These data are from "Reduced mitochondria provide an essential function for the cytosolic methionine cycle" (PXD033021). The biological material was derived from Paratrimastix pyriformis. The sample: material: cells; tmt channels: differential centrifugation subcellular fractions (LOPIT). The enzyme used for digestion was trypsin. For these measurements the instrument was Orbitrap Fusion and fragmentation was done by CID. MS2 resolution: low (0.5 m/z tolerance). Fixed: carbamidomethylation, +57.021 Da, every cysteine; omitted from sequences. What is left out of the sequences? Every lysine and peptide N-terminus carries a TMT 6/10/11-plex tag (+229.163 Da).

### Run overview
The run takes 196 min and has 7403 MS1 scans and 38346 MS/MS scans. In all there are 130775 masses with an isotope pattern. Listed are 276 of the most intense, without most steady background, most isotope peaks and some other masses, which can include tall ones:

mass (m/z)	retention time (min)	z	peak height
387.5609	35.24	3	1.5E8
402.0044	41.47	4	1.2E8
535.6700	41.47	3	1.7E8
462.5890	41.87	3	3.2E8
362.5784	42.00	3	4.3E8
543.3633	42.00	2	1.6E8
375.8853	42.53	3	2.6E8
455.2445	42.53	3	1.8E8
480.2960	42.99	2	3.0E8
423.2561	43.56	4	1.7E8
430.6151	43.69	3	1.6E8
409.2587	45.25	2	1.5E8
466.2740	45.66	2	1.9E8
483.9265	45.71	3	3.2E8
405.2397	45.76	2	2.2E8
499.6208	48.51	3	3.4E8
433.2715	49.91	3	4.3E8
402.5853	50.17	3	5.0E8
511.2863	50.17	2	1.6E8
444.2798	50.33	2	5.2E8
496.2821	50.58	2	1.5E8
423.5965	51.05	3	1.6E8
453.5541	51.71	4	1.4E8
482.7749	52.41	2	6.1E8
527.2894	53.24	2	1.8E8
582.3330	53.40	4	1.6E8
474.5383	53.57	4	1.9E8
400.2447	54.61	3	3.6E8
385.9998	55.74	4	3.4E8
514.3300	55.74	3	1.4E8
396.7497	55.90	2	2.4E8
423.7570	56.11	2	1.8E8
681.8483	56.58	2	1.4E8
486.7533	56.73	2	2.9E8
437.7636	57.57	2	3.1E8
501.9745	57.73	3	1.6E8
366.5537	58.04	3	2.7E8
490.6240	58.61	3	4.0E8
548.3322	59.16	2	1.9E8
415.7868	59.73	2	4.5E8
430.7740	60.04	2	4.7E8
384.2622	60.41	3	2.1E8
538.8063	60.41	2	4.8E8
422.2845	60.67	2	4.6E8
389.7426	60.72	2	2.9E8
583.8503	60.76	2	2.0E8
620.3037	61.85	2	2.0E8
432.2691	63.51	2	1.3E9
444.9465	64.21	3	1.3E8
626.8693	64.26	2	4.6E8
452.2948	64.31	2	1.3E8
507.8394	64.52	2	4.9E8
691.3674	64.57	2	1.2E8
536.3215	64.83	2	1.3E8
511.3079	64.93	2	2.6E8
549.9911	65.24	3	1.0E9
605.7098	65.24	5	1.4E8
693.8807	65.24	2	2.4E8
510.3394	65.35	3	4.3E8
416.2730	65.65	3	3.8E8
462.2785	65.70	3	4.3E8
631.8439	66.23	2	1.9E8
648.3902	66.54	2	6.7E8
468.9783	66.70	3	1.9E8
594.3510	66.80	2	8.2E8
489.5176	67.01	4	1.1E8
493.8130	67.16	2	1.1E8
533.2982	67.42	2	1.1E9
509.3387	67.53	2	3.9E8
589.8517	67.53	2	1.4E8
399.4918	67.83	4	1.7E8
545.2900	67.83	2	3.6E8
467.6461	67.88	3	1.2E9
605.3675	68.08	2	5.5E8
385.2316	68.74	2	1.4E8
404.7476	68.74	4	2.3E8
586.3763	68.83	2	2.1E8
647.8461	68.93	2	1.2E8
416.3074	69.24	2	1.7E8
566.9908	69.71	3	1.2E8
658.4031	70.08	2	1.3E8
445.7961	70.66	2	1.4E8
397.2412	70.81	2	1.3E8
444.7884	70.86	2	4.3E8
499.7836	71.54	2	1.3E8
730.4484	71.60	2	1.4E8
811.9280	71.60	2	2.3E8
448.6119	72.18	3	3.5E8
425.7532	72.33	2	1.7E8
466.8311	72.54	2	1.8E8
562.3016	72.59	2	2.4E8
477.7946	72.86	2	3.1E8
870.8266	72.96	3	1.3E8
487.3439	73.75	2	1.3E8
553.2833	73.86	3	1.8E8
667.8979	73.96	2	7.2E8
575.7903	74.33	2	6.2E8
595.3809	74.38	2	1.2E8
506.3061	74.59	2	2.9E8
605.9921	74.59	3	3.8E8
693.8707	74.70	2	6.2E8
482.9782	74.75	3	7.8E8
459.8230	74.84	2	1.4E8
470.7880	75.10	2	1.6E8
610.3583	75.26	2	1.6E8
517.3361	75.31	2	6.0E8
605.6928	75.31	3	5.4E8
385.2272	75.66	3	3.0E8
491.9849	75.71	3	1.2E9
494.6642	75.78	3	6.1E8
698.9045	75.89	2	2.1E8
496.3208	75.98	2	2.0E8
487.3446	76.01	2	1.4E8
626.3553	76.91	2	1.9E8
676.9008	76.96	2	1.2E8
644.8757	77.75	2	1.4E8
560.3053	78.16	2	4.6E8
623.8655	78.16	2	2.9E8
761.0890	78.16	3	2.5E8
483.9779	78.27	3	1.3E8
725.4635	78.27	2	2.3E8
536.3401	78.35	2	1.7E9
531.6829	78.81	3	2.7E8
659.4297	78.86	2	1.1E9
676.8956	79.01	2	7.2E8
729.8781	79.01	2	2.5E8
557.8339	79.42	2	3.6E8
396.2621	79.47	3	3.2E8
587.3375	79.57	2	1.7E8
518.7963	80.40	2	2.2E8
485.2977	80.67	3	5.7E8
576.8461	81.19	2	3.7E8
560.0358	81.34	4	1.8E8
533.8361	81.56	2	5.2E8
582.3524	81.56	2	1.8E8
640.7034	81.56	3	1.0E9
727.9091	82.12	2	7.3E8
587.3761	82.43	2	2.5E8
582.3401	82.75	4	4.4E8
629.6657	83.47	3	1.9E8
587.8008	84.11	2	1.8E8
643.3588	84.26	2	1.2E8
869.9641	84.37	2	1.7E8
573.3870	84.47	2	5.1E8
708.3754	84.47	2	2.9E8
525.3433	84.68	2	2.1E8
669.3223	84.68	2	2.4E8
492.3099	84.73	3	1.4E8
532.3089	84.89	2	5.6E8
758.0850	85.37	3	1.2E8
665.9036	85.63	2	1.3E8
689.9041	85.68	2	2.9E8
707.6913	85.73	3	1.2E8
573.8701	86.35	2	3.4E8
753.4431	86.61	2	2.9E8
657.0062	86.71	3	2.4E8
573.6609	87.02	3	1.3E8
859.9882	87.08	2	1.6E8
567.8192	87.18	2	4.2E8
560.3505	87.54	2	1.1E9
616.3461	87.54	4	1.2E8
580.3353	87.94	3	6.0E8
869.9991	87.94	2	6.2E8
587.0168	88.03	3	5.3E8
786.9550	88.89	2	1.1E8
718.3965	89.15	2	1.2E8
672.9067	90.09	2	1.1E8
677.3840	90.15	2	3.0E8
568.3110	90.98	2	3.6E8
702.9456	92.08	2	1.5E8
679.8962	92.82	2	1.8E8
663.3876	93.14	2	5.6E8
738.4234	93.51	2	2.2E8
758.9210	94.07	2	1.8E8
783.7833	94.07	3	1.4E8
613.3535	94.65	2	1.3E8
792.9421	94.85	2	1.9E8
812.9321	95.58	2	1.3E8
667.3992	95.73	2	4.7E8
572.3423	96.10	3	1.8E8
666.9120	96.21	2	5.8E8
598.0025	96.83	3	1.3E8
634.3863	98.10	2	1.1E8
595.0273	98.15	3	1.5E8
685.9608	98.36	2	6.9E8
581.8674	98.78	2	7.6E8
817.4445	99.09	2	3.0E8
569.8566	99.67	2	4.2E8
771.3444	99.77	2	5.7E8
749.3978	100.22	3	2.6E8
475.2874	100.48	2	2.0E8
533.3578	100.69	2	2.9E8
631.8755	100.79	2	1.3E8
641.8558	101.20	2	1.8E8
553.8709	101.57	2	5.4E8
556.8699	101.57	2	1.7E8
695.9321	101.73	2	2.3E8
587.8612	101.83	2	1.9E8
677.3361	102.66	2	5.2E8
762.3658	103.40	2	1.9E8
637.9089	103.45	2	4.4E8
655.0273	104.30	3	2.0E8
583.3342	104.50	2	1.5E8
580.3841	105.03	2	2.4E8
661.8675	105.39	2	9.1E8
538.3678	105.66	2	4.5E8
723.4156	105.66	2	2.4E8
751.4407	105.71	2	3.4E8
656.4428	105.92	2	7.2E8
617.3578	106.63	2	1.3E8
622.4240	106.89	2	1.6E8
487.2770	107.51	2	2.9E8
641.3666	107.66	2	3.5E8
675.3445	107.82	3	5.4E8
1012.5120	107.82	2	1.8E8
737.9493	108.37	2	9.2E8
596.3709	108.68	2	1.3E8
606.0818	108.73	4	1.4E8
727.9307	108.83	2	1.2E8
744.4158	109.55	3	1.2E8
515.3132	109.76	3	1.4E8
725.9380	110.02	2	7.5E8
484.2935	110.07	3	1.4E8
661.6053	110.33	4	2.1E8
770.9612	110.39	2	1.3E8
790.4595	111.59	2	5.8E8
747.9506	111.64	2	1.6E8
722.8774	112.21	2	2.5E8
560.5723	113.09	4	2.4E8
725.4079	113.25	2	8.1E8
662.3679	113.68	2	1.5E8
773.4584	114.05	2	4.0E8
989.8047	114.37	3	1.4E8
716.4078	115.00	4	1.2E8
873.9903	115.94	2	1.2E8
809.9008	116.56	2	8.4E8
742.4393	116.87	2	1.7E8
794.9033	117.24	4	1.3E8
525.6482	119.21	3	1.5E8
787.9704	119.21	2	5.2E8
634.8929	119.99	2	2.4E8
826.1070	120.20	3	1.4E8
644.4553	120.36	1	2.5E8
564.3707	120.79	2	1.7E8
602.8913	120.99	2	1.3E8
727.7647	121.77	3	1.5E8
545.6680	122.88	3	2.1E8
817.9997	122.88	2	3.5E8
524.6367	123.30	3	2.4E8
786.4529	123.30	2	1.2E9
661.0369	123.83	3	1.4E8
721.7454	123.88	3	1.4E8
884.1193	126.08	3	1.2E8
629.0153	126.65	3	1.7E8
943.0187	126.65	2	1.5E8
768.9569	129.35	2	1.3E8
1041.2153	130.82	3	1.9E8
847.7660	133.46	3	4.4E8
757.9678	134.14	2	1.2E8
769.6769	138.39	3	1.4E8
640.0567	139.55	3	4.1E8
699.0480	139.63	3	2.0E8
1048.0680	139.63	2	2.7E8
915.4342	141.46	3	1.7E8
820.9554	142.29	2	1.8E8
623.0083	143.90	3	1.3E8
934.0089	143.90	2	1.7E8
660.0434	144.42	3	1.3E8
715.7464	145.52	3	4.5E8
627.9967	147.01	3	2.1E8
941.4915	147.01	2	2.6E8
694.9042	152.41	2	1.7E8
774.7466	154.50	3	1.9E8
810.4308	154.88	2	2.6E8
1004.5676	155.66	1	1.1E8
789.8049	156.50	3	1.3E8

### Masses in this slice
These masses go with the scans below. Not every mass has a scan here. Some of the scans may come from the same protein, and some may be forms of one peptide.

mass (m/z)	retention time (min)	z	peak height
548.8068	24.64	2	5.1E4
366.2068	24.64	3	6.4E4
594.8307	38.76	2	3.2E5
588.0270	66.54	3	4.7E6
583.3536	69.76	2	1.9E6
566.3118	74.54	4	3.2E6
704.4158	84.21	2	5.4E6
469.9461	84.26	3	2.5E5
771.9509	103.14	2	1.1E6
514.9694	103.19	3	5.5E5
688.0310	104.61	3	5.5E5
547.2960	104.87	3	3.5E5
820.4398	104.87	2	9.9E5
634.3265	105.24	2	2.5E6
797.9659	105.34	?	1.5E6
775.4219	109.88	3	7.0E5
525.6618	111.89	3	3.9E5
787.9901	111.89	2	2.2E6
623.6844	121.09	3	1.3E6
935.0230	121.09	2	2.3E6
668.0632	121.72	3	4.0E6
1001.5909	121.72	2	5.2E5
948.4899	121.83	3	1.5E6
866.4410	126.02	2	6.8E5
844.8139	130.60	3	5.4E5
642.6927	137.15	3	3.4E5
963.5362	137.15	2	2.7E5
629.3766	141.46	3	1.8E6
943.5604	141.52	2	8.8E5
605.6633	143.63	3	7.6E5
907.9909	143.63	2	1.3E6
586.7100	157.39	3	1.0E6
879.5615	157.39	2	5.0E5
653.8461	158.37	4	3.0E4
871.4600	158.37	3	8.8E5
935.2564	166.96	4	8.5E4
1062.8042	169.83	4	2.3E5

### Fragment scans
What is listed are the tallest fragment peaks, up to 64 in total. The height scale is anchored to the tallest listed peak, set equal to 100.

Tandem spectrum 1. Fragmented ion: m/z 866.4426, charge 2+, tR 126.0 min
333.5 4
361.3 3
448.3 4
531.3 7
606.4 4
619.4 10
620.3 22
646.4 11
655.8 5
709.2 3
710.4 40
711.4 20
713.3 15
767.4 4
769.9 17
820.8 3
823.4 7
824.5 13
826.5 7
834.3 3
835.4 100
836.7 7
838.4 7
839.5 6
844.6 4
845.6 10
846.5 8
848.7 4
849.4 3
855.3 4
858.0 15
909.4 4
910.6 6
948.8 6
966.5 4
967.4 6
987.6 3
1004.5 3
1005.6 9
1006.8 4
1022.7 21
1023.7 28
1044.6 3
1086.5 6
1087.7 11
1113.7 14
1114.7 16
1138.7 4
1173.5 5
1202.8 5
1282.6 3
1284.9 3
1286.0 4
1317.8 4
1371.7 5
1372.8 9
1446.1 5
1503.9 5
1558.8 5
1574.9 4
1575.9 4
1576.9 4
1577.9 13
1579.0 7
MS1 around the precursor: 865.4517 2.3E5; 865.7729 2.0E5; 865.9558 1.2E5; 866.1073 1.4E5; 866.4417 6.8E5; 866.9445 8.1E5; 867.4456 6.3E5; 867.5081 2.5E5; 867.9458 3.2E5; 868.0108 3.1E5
Peptide: MSFDQAGFPAYLR, confident
Identified fragments: b_1 361.3, b_2 448.3, y_5 619.4, b_4 710.4, b_4 13C 711.4, y_7 823.4, b_5 838.4, b_6 909.4, b_7 966.5, y_9-H2O 1004.5, y_9-NH3 1005.6, y_9-NH3 13C 1006.8, y_9 1022.7, b_8 1113.7, y_12 1371.7

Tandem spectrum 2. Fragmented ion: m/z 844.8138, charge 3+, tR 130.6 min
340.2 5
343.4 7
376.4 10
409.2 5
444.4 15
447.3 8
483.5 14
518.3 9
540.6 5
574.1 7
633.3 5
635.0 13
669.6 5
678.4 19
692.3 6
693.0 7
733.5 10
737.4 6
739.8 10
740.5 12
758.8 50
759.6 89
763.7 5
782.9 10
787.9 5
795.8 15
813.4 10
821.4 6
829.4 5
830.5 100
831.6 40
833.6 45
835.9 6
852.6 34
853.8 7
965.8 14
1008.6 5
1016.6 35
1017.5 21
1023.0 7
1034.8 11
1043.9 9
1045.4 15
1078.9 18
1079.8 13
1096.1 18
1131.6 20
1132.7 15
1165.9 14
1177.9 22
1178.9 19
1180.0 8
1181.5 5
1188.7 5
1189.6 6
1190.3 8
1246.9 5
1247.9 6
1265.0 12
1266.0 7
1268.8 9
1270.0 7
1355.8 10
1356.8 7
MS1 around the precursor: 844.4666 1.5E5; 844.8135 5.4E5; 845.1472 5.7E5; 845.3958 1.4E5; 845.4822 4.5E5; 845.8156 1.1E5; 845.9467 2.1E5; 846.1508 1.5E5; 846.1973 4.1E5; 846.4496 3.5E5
Peptide: ITPPVDILVSHDWPTNAAK, confident
Identified fragments: b_1 343.4, y_1 376.4, b_2 444.4, y_2 447.3, b_7(2+) 483.5, y_3 518.3, y_9(2+) 635.0, y_10-H2O(2+) 669.6, y_10(2+) 678.4, y_5 733.5, b_5 737.4, b_12(2+) 758.8, y_6 830.5, y_6 13C 831.6, b_6 852.6, b_7 965.8, y_7 1016.6, y_7 13C 1017.5, b_17-H2O(2+) 1034.8, b_17(2+) 1043.9, y_17(2+) 1045.4, b_8 or b_18(2+) 1078.9, y_8 1131.6, y_8 13C 1132.7, b_9 1177.9, b_9 13C 1178.9, b_10-H2O 1246.9, b_10 1265.0, b_10 13C 1266.0, y_9 1268.8, y_10 1355.8, y_10 13C 1356.8

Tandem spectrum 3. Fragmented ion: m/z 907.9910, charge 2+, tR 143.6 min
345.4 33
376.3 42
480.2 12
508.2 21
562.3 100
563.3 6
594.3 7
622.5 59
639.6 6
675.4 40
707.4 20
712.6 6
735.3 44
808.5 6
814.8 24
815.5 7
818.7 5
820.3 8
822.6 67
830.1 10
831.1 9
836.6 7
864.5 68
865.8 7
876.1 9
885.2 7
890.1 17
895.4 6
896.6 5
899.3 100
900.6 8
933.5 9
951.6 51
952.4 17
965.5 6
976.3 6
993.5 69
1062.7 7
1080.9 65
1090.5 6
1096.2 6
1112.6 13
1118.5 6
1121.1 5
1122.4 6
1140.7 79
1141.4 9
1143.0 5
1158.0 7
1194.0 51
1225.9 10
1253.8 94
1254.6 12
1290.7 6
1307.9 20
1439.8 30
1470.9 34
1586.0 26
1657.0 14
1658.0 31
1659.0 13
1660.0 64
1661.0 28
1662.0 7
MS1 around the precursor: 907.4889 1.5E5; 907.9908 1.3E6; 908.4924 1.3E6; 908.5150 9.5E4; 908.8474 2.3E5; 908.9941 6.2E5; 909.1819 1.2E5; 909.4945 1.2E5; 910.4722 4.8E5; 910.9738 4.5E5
Peptide: DYNLEEFIWK, confident
Identified fragments: b_1 345.4, y_1 376.3, a_2 480.2, b_2 508.2, y_2 562.3, y_2 13C 563.3, a_3 594.3, b_3 622.5, y_3 675.4, a_4 707.4, b_4 735.3, y_4 822.6, a_5 836.6, b_5 864.5, prec-H2O(2+) 899.3, y_5-H2O 933.5, y_5 951.6, a_6 965.5, b_6 993.5, y_6-H2O 1062.7, y_6 1080.9, a_7 1112.6, b_7 1140.7, y_7 1194.0, b_8 1253.8, b_8 13C 1254.6, y_8-NH3 1290.7, y_8 1307.9, b_9 1439.8, y_9 1470.9

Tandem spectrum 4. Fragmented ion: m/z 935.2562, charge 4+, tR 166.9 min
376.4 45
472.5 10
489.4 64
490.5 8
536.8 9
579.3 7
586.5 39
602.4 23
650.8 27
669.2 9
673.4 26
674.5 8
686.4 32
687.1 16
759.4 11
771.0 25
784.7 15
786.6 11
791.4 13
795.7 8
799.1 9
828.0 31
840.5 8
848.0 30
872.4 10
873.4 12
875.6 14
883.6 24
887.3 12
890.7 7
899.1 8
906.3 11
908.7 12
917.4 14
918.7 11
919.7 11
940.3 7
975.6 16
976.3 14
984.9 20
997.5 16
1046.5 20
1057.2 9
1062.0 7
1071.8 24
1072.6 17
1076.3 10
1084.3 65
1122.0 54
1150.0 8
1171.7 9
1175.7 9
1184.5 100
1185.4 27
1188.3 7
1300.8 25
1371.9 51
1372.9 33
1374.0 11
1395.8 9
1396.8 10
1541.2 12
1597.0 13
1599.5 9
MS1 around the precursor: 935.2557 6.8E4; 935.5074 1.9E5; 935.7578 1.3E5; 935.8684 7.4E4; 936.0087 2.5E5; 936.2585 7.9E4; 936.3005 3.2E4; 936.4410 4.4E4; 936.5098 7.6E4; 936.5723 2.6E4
Peptide: QCLQIAEVEAPQPQQPLQYDAEWLAIIK, probable
Identified fragments: y_1 376.4, y_2-NH3 or b_6(2+) 472.5, y_2 489.4, y_2 13C 490.5, b_8(2+) 586.5, y_3 602.4, y_4 673.4, y_4 13C 674.5, b_10(2+) 686.4, b_4 759.4, y_5 786.6, b_5 872.4, b_15(2+) 975.6, y_16(2+) or b_17-H2O(2+) 1071.8, b_8 1171.7, y_18(2+) 1184.5, b_9 1300.8, b_10 1371.9, b_10 13C 1372.9, b_12 1597.0

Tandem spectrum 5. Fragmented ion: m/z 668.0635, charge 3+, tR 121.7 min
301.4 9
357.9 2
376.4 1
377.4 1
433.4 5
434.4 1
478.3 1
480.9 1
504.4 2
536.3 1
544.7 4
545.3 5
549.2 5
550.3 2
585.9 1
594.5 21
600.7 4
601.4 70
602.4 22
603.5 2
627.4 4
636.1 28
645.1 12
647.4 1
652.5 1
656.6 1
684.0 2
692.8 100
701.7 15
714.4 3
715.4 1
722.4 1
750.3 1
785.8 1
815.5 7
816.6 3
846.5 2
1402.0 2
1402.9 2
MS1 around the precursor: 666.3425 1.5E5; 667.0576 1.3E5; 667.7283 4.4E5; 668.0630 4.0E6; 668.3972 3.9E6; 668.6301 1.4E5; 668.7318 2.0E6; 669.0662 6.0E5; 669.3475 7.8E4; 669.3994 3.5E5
Peptide: FTAPSLNQVTLPAGK, confident
Identified fragments: y_4(2+) 301.4, y_2 433.4, y_2 13C 434.4, b_2 478.3, y_3 504.4, b_8(2+) 545.3, b_9(2+) 594.5, y_4 601.4, y_4 13C 602.4, b_10(2+) 645.1, b_11-H2O(2+) 692.8, b_11(2+) 701.7, y_5 714.4, y_6 815.5, y_6 13C 816.6, b_6 846.5

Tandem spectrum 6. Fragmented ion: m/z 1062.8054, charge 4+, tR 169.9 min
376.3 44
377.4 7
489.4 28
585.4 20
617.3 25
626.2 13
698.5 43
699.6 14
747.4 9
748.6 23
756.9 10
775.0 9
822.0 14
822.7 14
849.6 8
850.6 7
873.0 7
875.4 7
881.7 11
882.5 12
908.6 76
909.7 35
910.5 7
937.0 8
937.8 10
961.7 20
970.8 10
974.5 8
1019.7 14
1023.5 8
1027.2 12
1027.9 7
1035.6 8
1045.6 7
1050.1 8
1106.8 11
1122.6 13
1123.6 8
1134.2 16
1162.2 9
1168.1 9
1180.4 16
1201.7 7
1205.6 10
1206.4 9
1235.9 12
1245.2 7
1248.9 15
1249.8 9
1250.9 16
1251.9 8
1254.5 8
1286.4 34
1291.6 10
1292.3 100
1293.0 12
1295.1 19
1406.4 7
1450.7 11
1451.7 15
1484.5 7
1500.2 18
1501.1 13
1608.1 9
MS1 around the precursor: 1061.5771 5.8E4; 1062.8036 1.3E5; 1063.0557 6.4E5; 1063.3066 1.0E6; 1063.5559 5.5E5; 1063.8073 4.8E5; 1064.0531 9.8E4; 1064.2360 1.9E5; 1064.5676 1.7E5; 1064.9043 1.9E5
Peptide: IEILPLPQDPTTLTEFASNCETQAVQSGETMQIK, probable
Identified fragments: y_1 376.3, y_1 13C 377.4, y_2 489.4, b_3 585.4, y_3 617.3, y_9(2+) 626.2, b_4 698.5, b_4 13C 699.6, y_4 748.6, y_5 849.6, b_6 908.6, b_6 13C 909.7, y_6-NH3 961.7, y_16(2+) 1027.2, y_7 1035.6, y_8 1122.6, y_8 13C 1123.6, b_20(2+) 1235.9, b_9 1248.9, b_9 13C 1249.8, y_9 1250.9, y_9 13C 1251.9, y_21(2+) 1295.1, b_24(2+) 1450.7

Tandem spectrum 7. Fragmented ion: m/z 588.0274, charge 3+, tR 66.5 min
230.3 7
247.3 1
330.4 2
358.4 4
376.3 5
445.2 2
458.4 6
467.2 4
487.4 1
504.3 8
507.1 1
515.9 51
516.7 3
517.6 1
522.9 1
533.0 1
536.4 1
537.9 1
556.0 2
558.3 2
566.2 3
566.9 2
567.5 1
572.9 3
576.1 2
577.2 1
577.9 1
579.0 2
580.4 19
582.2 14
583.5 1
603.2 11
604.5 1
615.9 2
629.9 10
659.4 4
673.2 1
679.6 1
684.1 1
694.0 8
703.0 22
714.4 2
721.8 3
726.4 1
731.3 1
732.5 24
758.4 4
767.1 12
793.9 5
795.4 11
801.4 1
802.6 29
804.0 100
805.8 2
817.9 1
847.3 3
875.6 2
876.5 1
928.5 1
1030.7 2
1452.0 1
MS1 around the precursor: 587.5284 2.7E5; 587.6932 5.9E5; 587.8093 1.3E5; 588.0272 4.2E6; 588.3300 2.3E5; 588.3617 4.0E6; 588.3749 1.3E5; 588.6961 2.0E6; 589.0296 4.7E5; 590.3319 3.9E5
Peptide: QSLKDEVQK, confident
Identified fragments: y_1 376.3, b_2 445.2, b_4(2+) 458.4, y_2 504.3, b_5(2+) 515.9, b_3 558.3, b_6(2+) 580.4, prec-H2O(3+) 582.2, y_3 or y_6(2+) 603.2, b_7(2+) 629.9, y_7(2+) 659.4, b_8(2+) or y_8-H2O(2+) 694.0, y_8(2+) 703.0, y_4-H2O 714.4, y_4 732.5, y_5 847.3

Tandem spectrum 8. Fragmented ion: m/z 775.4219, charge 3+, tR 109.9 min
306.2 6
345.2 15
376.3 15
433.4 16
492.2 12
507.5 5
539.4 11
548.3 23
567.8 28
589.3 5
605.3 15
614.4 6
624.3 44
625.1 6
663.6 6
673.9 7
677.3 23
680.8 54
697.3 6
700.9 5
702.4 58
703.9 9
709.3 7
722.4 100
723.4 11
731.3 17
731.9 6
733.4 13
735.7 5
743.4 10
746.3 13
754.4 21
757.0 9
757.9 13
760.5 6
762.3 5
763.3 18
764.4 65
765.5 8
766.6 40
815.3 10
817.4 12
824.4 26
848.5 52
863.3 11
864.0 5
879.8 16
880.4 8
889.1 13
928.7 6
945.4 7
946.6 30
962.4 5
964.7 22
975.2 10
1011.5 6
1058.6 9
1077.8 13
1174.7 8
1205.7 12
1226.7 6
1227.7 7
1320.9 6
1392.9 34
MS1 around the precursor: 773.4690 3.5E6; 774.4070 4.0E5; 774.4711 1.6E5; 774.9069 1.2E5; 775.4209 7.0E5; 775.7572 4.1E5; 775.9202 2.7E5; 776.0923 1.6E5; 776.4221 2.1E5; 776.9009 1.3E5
Peptide: ELSHQYFIITVSEDGK, confident
Identified fragments: y_1 376.3, y_2 433.4, y_8(2+) 539.4, y_3 548.3, b_7(2+) 567.8, b_8(2+) 624.3, y_4 677.3, b_9(2+) 680.8, b_10-H2O(2+) 722.4, b_10(2+) 731.3, y_5-H2O 746.3, y_5 764.4, y_5 13C 765.5, y_12(2+) or b_12-H2O(2+) 815.3, b_5 or b_12(2+) 824.4, y_6 863.3, b_13-NH3(2+) or b_13-H2O(2+) 880.4, b_13(2+) 889.1, b_14(2+) 946.6, y_7 964.7, b_15(2+) 975.2, y_8 1077.8

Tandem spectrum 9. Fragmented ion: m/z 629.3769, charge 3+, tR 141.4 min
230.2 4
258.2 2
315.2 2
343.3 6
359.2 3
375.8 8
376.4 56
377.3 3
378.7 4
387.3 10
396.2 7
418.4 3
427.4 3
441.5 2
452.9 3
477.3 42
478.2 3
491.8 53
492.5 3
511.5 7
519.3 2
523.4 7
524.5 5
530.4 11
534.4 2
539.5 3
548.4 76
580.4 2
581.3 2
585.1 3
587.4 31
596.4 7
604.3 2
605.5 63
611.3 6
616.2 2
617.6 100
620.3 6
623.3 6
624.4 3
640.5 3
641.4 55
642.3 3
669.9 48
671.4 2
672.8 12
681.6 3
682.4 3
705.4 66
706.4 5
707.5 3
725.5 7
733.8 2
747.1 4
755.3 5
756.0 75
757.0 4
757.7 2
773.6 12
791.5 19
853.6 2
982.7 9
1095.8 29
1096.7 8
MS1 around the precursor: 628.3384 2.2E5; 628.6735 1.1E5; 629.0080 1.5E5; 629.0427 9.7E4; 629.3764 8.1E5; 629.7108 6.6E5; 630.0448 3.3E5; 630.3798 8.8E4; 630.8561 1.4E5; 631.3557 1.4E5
Peptide: LPAITQELWGATK, confident
Identified fragments: b_1 343.3, y_1 376.4, y_1 13C 377.3, y_5-H2O(2+) 387.3, b_6(2+) 427.4, y_6(2+) 452.9, y_2 477.3, y_2 13C 478.2, b_7(2+) 491.8, b_3 511.5, y_3-H2O 530.4, y_3 548.4, y_4-H2O 587.4, y_4 605.5, b_9(2+) 641.4, b_10(2+) 669.9, b_11(2+) 705.4, b_5 725.5, b_12(2+) 756.0, y_5-H2O 773.6, y_5 791.5, b_6 853.6, b_7 982.7, b_8 1095.8, b_8 13C 1096.7

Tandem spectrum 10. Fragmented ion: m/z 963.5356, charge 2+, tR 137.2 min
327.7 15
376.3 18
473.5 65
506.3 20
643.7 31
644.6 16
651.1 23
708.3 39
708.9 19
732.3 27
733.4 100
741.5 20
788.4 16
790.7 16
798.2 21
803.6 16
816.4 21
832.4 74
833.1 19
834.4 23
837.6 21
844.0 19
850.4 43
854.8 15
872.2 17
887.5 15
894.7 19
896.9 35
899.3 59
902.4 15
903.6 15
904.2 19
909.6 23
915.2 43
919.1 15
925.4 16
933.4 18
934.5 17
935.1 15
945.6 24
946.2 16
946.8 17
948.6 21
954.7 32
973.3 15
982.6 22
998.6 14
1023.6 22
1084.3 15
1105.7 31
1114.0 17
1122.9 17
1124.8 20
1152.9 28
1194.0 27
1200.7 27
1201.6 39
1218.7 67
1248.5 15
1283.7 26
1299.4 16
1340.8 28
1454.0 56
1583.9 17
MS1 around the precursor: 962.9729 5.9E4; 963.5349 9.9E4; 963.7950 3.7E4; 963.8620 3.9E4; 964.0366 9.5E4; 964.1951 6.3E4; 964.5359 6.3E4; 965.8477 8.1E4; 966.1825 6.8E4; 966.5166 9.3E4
Peptide: LYSDGEELFGLPK, confident
Identified fragments: y_1 376.3, y_2 473.5, b_2 506.3, y_4 643.7, y_4 13C 644.6, b_4 708.3, y_5 790.7, y_6 903.6, prec-H2O(2+) 954.7, b_7 1023.6, y_9-H2O 1200.7, y_9 1218.7, b_9 1283.7, b_10 1340.8, b_11 1454.0, y_12 1583.9

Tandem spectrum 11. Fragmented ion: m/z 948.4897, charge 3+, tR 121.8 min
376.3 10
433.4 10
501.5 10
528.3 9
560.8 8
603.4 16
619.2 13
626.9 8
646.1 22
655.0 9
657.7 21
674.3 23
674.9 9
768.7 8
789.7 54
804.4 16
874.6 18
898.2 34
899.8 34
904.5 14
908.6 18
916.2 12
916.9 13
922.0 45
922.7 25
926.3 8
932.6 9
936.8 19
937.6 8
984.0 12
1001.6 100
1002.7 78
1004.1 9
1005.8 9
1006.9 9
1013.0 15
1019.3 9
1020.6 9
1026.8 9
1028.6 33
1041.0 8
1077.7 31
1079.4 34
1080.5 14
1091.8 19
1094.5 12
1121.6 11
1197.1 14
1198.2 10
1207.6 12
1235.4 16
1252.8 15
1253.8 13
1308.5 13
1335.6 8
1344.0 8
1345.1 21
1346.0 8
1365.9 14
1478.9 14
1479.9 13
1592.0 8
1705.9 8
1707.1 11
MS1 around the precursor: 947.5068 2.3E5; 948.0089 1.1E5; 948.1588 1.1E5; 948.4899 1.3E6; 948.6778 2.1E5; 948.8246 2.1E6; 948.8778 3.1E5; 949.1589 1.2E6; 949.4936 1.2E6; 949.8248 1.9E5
Peptide: GIQEFCDQTGLINHPDWNLK, confident
Identified fragments: y_1 376.3, y_6(2+) 501.5, b_3 528.3, y_3 603.4, y_8(2+) 626.9, b_4 657.7, y_11(2+) 768.7, y_4 789.7, y_5 904.5, b_14(2+) 922.0, y_6 1001.6, y_6 13C 1002.7, b_16-H2O(2+) 1019.3, y_15(2+) 1020.6, b_7 1079.4, b_7 13C 1080.5, y_16(2+) 1094.5, b_8 1207.6, y_8 1252.8, y_8 13C 1253.8, y_9 1365.9, b_11 or y_10 1478.9, b_12 1592.0, b_13 1705.9, b_13 13C 1707.1

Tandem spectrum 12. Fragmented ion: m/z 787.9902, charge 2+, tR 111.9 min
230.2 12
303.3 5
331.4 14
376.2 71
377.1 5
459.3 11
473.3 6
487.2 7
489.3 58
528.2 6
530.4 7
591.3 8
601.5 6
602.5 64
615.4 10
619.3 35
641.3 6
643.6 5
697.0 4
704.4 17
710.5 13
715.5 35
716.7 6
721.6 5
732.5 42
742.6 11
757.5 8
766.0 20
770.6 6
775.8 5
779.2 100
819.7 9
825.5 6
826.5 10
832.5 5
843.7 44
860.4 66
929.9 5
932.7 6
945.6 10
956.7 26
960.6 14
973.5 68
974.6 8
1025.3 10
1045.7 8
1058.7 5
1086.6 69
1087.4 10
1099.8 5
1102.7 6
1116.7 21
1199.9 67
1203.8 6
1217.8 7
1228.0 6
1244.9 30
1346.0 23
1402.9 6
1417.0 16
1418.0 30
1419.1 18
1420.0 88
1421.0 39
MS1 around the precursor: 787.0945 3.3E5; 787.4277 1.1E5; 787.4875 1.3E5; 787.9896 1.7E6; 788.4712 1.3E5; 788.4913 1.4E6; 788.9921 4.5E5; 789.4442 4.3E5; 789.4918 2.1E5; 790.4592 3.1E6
Peptide: TQCIQILLK, confident
Identified fragments: a_1 303.3, b_1 331.4, y_1 376.2, y_1 13C 377.1, b_2 459.3, y_2 489.3, a_3 591.3, y_3 602.5, b_3 619.3, a_4 704.4, y_4 715.5, y_4 13C 716.7, b_4 732.5, prec-H2O(2+) 779.2, y_5-H2O 825.5, y_5-NH3 826.5, a_5 832.5, y_5 843.7, b_5 860.4, a_6 945.6, y_6 956.7, b_6 973.5, b_6 13C 974.6, a_7 1058.7, b_7 1086.6, y_7-NH3 1099.8, y_7 1116.7, b_8 1199.9, y_8 1244.9

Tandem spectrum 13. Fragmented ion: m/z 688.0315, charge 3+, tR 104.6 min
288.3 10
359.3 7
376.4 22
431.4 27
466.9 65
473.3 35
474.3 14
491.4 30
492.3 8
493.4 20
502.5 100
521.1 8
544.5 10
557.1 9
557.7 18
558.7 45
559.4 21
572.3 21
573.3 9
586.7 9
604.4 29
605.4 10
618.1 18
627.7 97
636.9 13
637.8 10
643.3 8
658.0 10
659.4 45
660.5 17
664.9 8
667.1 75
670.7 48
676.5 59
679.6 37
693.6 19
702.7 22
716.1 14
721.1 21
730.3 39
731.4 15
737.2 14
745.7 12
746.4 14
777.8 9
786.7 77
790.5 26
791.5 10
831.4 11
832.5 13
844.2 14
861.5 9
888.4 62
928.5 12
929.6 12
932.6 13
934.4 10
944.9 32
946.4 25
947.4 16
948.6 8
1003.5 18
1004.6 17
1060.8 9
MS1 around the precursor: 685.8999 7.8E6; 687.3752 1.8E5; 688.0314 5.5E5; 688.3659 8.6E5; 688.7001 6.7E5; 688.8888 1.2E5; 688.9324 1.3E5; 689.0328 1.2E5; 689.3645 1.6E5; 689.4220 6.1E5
Peptide: PADYGGAAALDTASVNAIR, confident
Identified fragments: y_2 288.3, y_3 359.3, y_4 473.3, y_4 13C 474.3, b_9-H2O(2+) 493.4, b_9(2+) 502.5, b_10(2+) 558.7, y_5 572.3, y_5 13C 573.3, y_13(2+) 636.9, b_12-H2O(2+) 658.0, y_6 659.4, y_6 13C 660.5, b_12(2+) 667.1, b_4 676.5, b_13(2+) 702.7, y_7 730.3, y_7 13C 731.4, b_15-H2O(2+) 786.7, b_6 790.5, b_6 13C 791.5, y_8 831.4, b_7 861.5, b_17(2+) 888.4, b_8 932.6, b_18(2+) 944.9, y_9 946.4, y_9 13C 947.4, b_9 1003.5

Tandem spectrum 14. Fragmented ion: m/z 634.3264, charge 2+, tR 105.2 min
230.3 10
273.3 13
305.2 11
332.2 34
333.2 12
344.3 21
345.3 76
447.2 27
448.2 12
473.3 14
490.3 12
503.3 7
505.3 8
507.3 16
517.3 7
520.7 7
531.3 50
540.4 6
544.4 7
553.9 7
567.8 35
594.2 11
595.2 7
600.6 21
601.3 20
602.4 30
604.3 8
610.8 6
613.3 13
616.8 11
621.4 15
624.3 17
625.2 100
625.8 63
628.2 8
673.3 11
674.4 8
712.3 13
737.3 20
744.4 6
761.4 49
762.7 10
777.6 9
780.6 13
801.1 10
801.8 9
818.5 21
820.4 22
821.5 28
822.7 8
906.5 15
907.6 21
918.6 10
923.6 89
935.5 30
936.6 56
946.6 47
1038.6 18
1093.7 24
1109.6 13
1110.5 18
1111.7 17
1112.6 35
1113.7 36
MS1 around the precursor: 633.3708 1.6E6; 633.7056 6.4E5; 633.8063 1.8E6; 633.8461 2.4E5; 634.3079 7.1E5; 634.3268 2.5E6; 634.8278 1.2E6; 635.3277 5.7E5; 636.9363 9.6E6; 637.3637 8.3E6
Peptide: DWVMGQFR, probable
Identified fragments: y_2-NH3 305.2, b_1 345.3, y_4-NH3 490.3, a_2 503.3, y_4 507.3, b_2 531.3, a_3 602.4, y_5-NH3 621.4, prec-H2O(2+) 625.2, y_6 737.3, b_4-NH3 744.4, b_4 761.4, b_5 818.5, y_7-NH3 906.5, y_7 923.6, b_6 946.6, b_7 1093.7

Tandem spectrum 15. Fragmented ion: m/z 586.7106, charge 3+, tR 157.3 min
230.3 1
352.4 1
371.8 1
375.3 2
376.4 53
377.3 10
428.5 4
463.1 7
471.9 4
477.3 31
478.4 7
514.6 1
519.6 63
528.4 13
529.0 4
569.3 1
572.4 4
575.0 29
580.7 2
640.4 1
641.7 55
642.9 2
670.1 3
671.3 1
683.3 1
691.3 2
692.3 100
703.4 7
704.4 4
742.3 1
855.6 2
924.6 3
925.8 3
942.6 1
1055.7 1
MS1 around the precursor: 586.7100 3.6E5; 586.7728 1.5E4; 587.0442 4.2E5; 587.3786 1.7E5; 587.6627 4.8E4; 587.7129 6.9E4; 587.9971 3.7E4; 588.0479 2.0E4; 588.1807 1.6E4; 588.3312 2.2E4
Peptide: QALEALSILITK, confident
Identified fragments: y_1 376.4, y_1 13C 377.3, b_6(2+) 428.5, b_7(2+) 471.9, y_2 477.3, y_2 13C 478.4, b_8-H2O(2+) 519.6, b_8(2+) 528.4, y_3-H2O 572.4, b_10(2+) 641.7, b_11(2+) 692.3, y_4 703.4, y_4 13C 704.4, b_6 855.6, b_7-H2O 924.6, b_7 942.6, b_8 1055.7

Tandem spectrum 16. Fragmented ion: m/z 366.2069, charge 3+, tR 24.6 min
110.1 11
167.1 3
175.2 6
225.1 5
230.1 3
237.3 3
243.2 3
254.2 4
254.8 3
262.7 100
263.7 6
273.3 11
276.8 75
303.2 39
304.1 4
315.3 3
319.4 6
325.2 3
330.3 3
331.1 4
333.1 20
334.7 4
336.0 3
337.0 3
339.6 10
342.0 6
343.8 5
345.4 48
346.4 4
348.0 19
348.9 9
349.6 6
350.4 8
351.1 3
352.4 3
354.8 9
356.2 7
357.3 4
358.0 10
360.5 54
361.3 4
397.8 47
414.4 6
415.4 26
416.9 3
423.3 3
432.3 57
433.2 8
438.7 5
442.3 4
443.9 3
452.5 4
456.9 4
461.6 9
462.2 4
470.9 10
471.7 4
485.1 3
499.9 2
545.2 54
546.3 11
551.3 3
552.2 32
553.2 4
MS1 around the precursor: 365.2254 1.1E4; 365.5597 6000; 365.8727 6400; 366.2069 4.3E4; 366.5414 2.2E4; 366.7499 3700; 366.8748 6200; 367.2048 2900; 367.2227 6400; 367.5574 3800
Peptide: QGHLEQR, confident
Identified fragments: H immonium 110.1, y_1 175.2, y_4(2+) 273.3, b_3(2+) 276.8, y_2 303.2, b_1 358.0, prec-H2O(3+) 360.5, b_5(2+) 397.8, b_2 415.4, y_3 432.3, y_3 13C 433.2, b_6(2+) 461.6, y_4 545.2, y_4 13C 546.3, b_3 552.2, b_3 13C 553.2

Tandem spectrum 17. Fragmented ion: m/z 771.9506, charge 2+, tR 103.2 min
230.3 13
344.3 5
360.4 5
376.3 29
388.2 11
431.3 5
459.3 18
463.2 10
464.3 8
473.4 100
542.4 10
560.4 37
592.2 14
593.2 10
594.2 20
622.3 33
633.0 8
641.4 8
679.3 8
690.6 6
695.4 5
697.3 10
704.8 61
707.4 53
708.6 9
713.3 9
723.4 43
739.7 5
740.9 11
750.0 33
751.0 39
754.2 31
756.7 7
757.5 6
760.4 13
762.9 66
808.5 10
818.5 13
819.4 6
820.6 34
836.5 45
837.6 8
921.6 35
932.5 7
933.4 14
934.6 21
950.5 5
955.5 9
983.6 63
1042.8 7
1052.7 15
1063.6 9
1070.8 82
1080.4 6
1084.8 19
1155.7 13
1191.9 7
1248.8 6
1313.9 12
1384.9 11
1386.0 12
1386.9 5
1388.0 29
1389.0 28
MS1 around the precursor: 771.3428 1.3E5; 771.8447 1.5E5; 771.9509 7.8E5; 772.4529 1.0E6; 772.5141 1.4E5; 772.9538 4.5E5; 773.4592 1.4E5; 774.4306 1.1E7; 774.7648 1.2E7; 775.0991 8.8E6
Peptide: GTAYTLFSPK, confident
Identified fragments: a_2 360.4, y_1 376.3, b_2 388.2, a_3 431.3, b_3 459.3, y_2 473.4, y_3-H2O 542.4, y_3 560.4, b_4 622.3, a_5 695.4, y_4 707.4, b_5 723.4, prec-H2O(2+) 762.9, a_6 808.5, b_6-H2O 818.5, b_6-H2O 13C 819.4, y_5 820.6, b_6 836.5, b_6 13C 837.6, y_6 921.6, a_7 955.5, b_7 983.6, a_8 1042.8, b_8-H2O 1052.7, y_7 1084.8, y_8 1155.7

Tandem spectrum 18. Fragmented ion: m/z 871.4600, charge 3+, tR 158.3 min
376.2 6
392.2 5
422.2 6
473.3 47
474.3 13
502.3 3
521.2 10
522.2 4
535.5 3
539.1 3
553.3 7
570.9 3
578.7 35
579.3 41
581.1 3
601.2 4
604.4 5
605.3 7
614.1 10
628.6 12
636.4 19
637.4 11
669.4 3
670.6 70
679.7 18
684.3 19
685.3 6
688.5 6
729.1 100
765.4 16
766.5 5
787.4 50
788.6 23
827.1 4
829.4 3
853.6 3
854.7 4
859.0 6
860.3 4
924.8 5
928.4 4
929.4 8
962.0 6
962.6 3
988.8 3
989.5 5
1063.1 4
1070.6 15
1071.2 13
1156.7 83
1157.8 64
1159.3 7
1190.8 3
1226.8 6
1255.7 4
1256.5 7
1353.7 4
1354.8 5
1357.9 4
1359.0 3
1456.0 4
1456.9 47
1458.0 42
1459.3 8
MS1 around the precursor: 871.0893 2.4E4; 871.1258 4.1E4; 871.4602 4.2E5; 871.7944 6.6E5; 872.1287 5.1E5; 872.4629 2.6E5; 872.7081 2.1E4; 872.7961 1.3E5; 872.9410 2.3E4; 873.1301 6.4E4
Peptide: SGQWVPWSSLVPMYEYPK, confident
Identified fragments: y_1 376.2, y_2 473.3, b_3 502.3, y_7(2+) or b_8(2+) 579.3, b_9-H2O(2+) 614.1, y_8(2+) 628.6, y_3 636.4, b_10-H2O(2+) 670.6, b_10(2+) 679.7, b_4 688.5, b_11(2+) 729.1, y_4 765.4, y_4 13C 766.5, b_5 787.4, b_5 13C 788.6, y_5 928.4, b_7 or b_16(2+) 1070.6, y_7 1156.7, y_7 13C 1157.8, y_8 1255.7, b_10 1357.9, b_10 13C 1359.0, b_11 1456.9, b_11 13C 1458.0

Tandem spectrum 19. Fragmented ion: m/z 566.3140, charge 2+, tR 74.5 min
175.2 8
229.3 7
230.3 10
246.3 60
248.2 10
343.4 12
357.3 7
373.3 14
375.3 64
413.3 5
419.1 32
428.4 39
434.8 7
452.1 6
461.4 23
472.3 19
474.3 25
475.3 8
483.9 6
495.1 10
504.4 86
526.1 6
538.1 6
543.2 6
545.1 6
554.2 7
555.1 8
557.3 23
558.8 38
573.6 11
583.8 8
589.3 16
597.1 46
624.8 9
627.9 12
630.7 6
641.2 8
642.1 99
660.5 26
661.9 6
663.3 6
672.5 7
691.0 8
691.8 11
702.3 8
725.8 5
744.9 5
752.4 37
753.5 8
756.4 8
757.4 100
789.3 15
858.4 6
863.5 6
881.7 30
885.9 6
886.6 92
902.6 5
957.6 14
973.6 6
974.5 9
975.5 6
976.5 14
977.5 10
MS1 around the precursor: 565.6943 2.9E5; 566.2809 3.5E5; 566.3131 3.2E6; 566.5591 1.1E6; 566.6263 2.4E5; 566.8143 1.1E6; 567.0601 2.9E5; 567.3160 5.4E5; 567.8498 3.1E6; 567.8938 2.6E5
Peptide: LEGLDEAR, likely
Identified fragments: y_1 175.2, y_2-NH3 229.3, y_2 246.3, b_1 343.4, y_3-H2O 357.3, y_3 375.3, b_2 472.3, prec-H2O(2+) 557.3, y_6 660.5, b_5 757.4, y_7 789.3, b_6 886.6, b_7 957.6

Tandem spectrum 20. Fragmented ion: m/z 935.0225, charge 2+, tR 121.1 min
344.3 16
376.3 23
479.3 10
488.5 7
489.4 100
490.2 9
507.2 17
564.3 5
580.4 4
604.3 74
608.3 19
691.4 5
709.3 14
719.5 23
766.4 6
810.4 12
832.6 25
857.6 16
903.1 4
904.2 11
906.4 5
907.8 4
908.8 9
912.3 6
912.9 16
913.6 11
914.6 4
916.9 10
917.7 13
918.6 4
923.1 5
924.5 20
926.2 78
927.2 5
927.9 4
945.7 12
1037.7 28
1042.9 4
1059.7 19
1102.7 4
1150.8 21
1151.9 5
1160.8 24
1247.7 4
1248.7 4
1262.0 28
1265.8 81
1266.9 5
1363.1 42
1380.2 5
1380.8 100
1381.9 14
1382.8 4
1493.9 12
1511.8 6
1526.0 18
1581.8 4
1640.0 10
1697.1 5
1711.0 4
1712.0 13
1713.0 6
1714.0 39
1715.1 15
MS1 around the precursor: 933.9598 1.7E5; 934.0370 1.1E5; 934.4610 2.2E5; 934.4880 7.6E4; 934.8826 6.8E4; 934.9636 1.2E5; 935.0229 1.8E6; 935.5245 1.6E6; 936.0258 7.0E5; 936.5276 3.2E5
Peptide: NYTTTNLLDDLK, confident
Identified fragments: b_1 344.3, y_1 376.3, a_2 479.3, y_2 489.4, b_2 507.2, a_3 580.4, y_3 604.3, b_3 608.3, b_4-H2O 691.4, b_4 709.3, y_4 719.5, b_5 810.4, y_5 832.6, b_6-H2O 906.4, b_6 924.5, prec-H2O(2+) 926.2, y_6 945.7, b_7 1037.7, y_7 1059.7, b_8 1150.8, b_8 13C 1151.9, y_8 1160.8, b_9-H2O 1247.7, y_9 1262.0, b_9 1265.8, b_9 13C 1266.9, y_10 1363.1, b_10 1380.8, b_10 13C 1381.9, b_11 1493.9, y_11 1526.0

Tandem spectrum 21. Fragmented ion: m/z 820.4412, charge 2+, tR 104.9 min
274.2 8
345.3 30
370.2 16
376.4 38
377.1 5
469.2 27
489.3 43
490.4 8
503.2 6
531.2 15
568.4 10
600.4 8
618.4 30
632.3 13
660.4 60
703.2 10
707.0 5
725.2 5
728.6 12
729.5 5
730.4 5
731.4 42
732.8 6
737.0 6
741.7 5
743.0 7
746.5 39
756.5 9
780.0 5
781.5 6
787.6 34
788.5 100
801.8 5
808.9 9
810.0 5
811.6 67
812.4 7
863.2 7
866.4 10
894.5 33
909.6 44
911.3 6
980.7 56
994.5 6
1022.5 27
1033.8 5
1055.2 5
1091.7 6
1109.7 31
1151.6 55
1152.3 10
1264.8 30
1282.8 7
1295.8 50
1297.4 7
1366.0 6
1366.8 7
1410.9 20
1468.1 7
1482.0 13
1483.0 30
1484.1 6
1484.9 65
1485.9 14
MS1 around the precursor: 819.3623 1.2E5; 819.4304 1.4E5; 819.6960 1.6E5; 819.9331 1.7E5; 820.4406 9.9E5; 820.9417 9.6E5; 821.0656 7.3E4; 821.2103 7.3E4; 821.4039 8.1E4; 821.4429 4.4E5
Peptide: DWEAYQELK, confident
Identified fragments: b_1 345.3, y_1 376.4, y_2 489.3, y_2 13C 490.4, a_2 503.2, b_2 531.2, y_3 618.4, a_3 632.3, b_3 660.4, y_4-H2O 728.6, b_4 731.4, y_4 746.5, prec-H2O(2+) 811.6, b_5 894.5, y_5 909.6, y_6 980.7, a_6 994.5, b_6 1022.5, y_7-H2O 1091.7, y_7 1109.7, b_7 1151.6, b_8 1264.8, y_8 1295.8

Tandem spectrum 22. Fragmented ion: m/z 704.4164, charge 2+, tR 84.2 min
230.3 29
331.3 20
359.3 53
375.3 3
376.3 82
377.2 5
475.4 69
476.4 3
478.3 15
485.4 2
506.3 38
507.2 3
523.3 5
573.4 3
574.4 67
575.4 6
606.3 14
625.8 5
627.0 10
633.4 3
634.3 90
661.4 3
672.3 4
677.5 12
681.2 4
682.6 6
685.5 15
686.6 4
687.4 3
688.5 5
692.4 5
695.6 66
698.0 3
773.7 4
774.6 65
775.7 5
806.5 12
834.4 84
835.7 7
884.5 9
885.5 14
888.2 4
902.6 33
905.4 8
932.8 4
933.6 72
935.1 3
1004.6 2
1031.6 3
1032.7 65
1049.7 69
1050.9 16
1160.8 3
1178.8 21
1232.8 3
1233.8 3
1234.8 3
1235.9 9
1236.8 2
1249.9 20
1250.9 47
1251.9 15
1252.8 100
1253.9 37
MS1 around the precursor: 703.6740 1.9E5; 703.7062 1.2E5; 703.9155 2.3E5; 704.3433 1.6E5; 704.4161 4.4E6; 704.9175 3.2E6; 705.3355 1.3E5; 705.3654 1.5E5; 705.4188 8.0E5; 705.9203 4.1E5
Peptide: EFQAEVVK, confident
Identified fragments: a_1 331.3, b_1 359.3, y_1 376.3, y_1 13C 377.2, y_2 475.4, y_2 13C 476.4, a_2 478.3, b_2 506.3, b_2 13C 507.2, y_3 574.4, y_3 13C 575.4, a_3 606.3, b_3 634.3, a_4 677.5, y_4-H2O 685.5, y_4-H2O 13C 686.6, b_4-NH3 688.5, prec-H2O(2+) 695.6, y_5 774.6, y_5 13C 775.7, a_5 806.5, b_5 834.4, y_6-H2O 884.5, y_6-NH3 885.5, y_6 902.6, b_6 933.6, a_7 1004.6, y_7-H2O 1031.6, b_7 1032.7, y_7 1049.7, y_7 13C 1050.9

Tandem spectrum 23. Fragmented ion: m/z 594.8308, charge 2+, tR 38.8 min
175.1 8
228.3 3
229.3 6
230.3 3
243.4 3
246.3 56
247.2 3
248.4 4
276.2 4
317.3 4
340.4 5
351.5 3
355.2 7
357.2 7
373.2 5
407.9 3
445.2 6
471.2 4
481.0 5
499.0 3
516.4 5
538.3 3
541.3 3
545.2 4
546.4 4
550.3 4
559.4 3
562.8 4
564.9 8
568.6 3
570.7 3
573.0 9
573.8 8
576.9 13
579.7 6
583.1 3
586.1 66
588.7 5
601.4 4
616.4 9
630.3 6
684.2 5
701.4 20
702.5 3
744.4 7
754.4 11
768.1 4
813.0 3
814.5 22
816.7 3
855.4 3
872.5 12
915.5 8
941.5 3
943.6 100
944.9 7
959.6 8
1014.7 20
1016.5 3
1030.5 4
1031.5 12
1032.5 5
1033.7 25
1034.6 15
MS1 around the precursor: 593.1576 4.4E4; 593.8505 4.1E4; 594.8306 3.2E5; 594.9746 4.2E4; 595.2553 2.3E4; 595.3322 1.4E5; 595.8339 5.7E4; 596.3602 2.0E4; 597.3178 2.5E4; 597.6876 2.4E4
Peptide: SQQGALEAR, confident
Identified fragments: y_1 175.1, y_2-H2O 228.3, y_2-NH3 229.3, y_2 246.3, b_1 317.3, y_3-H2O 357.2, b_2 445.2, y_5-H2O 541.3, y_5 559.4, prec-H2O(2+) 586.1, y_6 616.4, b_4 630.3, b_5 701.4, b_5 13C 702.5, y_7 744.4, b_6 814.5, y_8 872.5, a_7 915.5, b_7 943.6, b_8 1014.7

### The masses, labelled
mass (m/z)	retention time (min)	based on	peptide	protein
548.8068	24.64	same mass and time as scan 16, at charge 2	QGHLEQR	Uncharacterized protein (A0ABQ8UIM6)
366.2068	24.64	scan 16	QGHLEQR	Uncharacterized protein (A0ABQ8UIM6)
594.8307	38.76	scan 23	SQQGALEAR	Uncharacterized protein (A0ABQ8UIM6)
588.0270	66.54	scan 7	QSLKDEVQK	Dynein heavy chain 8 (A0ABQ8ULL9)
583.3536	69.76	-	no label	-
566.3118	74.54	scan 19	LEGLDEAR (uncertain)	Uncharacterized protein (A0ABQ8UIM6), if the peptide is right
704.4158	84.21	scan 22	EFQAEVVK	Dynein heavy chain 8 (A0ABQ8ULL9)
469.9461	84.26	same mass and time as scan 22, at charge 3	EFQAEVVK	Dynein heavy chain 8 (A0ABQ8ULL9)
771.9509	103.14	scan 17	GTAYTLFSPK	RNA helicase (A0ABQ8UH38)
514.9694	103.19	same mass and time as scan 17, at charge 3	GTAYTLFSPK	RNA helicase (A0ABQ8UH38)
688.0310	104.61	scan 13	PADYGGAAALDTASVNAIR	Lariat debranching enzyme (A0ABQ8UQE0)
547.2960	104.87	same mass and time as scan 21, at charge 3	DWEAYQELK	Dynein heavy chain 8 (A0ABQ8ULL9)
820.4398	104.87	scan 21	DWEAYQELK	Dynein heavy chain 8 (A0ABQ8ULL9)
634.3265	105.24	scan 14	DWVMGQFR	RNA helicase (A0ABQ8UH38)
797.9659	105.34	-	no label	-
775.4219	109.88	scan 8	ELSHQYFIITVSEDGK	Uncharacterized protein (A0ABQ8UIM6)
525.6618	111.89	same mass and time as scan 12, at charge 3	TQCIQILLK	Dynein heavy chain 8 (A0ABQ8ULL9)
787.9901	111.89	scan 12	TQCIQILLK	Dynein heavy chain 8 (A0ABQ8ULL9)
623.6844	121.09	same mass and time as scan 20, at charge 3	NYTTTNLLDDLK	Dynein heavy chain 8 (A0ABQ8ULL9)
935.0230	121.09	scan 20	NYTTTNLLDDLK	Dynein heavy chain 8 (A0ABQ8ULL9)
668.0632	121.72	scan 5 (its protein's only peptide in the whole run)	FTAPSLNQVTLPAGK	Uncharacterized protein (A0ABQ8U190) (rests on one peptide)
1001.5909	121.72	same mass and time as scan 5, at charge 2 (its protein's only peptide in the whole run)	FTAPSLNQVTLPAGK	Uncharacterized protein (A0ABQ8U190) (rests on one peptide)
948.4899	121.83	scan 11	GIQEFCDQTGLINHPDWNLK	Dynein heavy chain 8 (A0ABQ8ULL9)
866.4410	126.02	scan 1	MSFDQAGFPAYLR	RNA helicase (A0ABQ8UH38)
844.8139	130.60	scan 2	ITPPVDILVSHDWPTNAAK	Lariat debranching enzyme (A0ABQ8UQE0)
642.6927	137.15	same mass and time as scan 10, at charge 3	LYSDGEELFGLPK	Dynein heavy chain 8 (A0ABQ8ULL9)
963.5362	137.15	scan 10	LYSDGEELFGLPK	Dynein heavy chain 8 (A0ABQ8ULL9)
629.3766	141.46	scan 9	LPAITQELWGATK	Dynein heavy chain 8 (A0ABQ8ULL9)
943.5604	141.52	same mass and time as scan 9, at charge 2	LPAITQELWGATK	Dynein heavy chain 8 (A0ABQ8ULL9)
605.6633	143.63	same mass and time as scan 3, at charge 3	DYNLEEFIWK	Dynein heavy chain 8 (A0ABQ8ULL9)
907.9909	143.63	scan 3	DYNLEEFIWK	Dynein heavy chain 8 (A0ABQ8ULL9)
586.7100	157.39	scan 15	QALEALSILITK	Dynein heavy chain 8 (A0ABQ8ULL9)
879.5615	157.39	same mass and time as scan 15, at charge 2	QALEALSILITK	Dynein heavy chain 8 (A0ABQ8ULL9)
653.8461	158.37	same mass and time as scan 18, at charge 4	SGQWVPWSSLVPMYEYPK	Dynein heavy chain 8 (A0ABQ8ULL9)
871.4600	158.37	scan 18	SGQWVPWSSLVPMYEYPK	Dynein heavy chain 8 (A0ABQ8ULL9)
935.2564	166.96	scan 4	QCLQIAEVEAPQPQQPLQYDAEWLAIIK	Lariat debranching enzyme (A0ABQ8UQE0)
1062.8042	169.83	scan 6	IEILPLPQDPTTLTEFASNCETQAVQSGETMQIK	Dynein heavy chain 8 (A0ABQ8ULL9)

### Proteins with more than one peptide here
- Scans 1, 14 and 17: 3 peptides of RNA helicase (PAPYR_6959, A0ABQ8UH38). These scans cover residues 394-406, 688-695 and 746-755 of its 838 residues.
- Scans 2, 4 and 13: 3 peptides of Lariat debranching enzyme (PAPYR_2422, A0ABQ8UQE0). These scans cover residues 166-184, 281-308 and 330-348 of its 865 residues.
- Scans 3, 6, 7, 9, 10, 11, 12, 15, 18, 20, 21 and 22: 12 peptides of Dynein heavy chain 8 (PAPYR_5947, A0ABQ8ULL9). These scans cover residues 79-87, 309-320, 339-372, 785-792, 831-843, 909-917, 1291-1300, 1701-1720, 1745-1753, 2102-2119, 2331-2343 and 2549-2560 of its 4255 residues.
- Scans 8, 16 and 23: 3 peptides of Uncharacterized protein (PAPYR_5148, A0ABQ8UIM6). These scans cover residues 11-26, 200-206 and 259-267 of its 656 residues. Scan 19 may belong here too.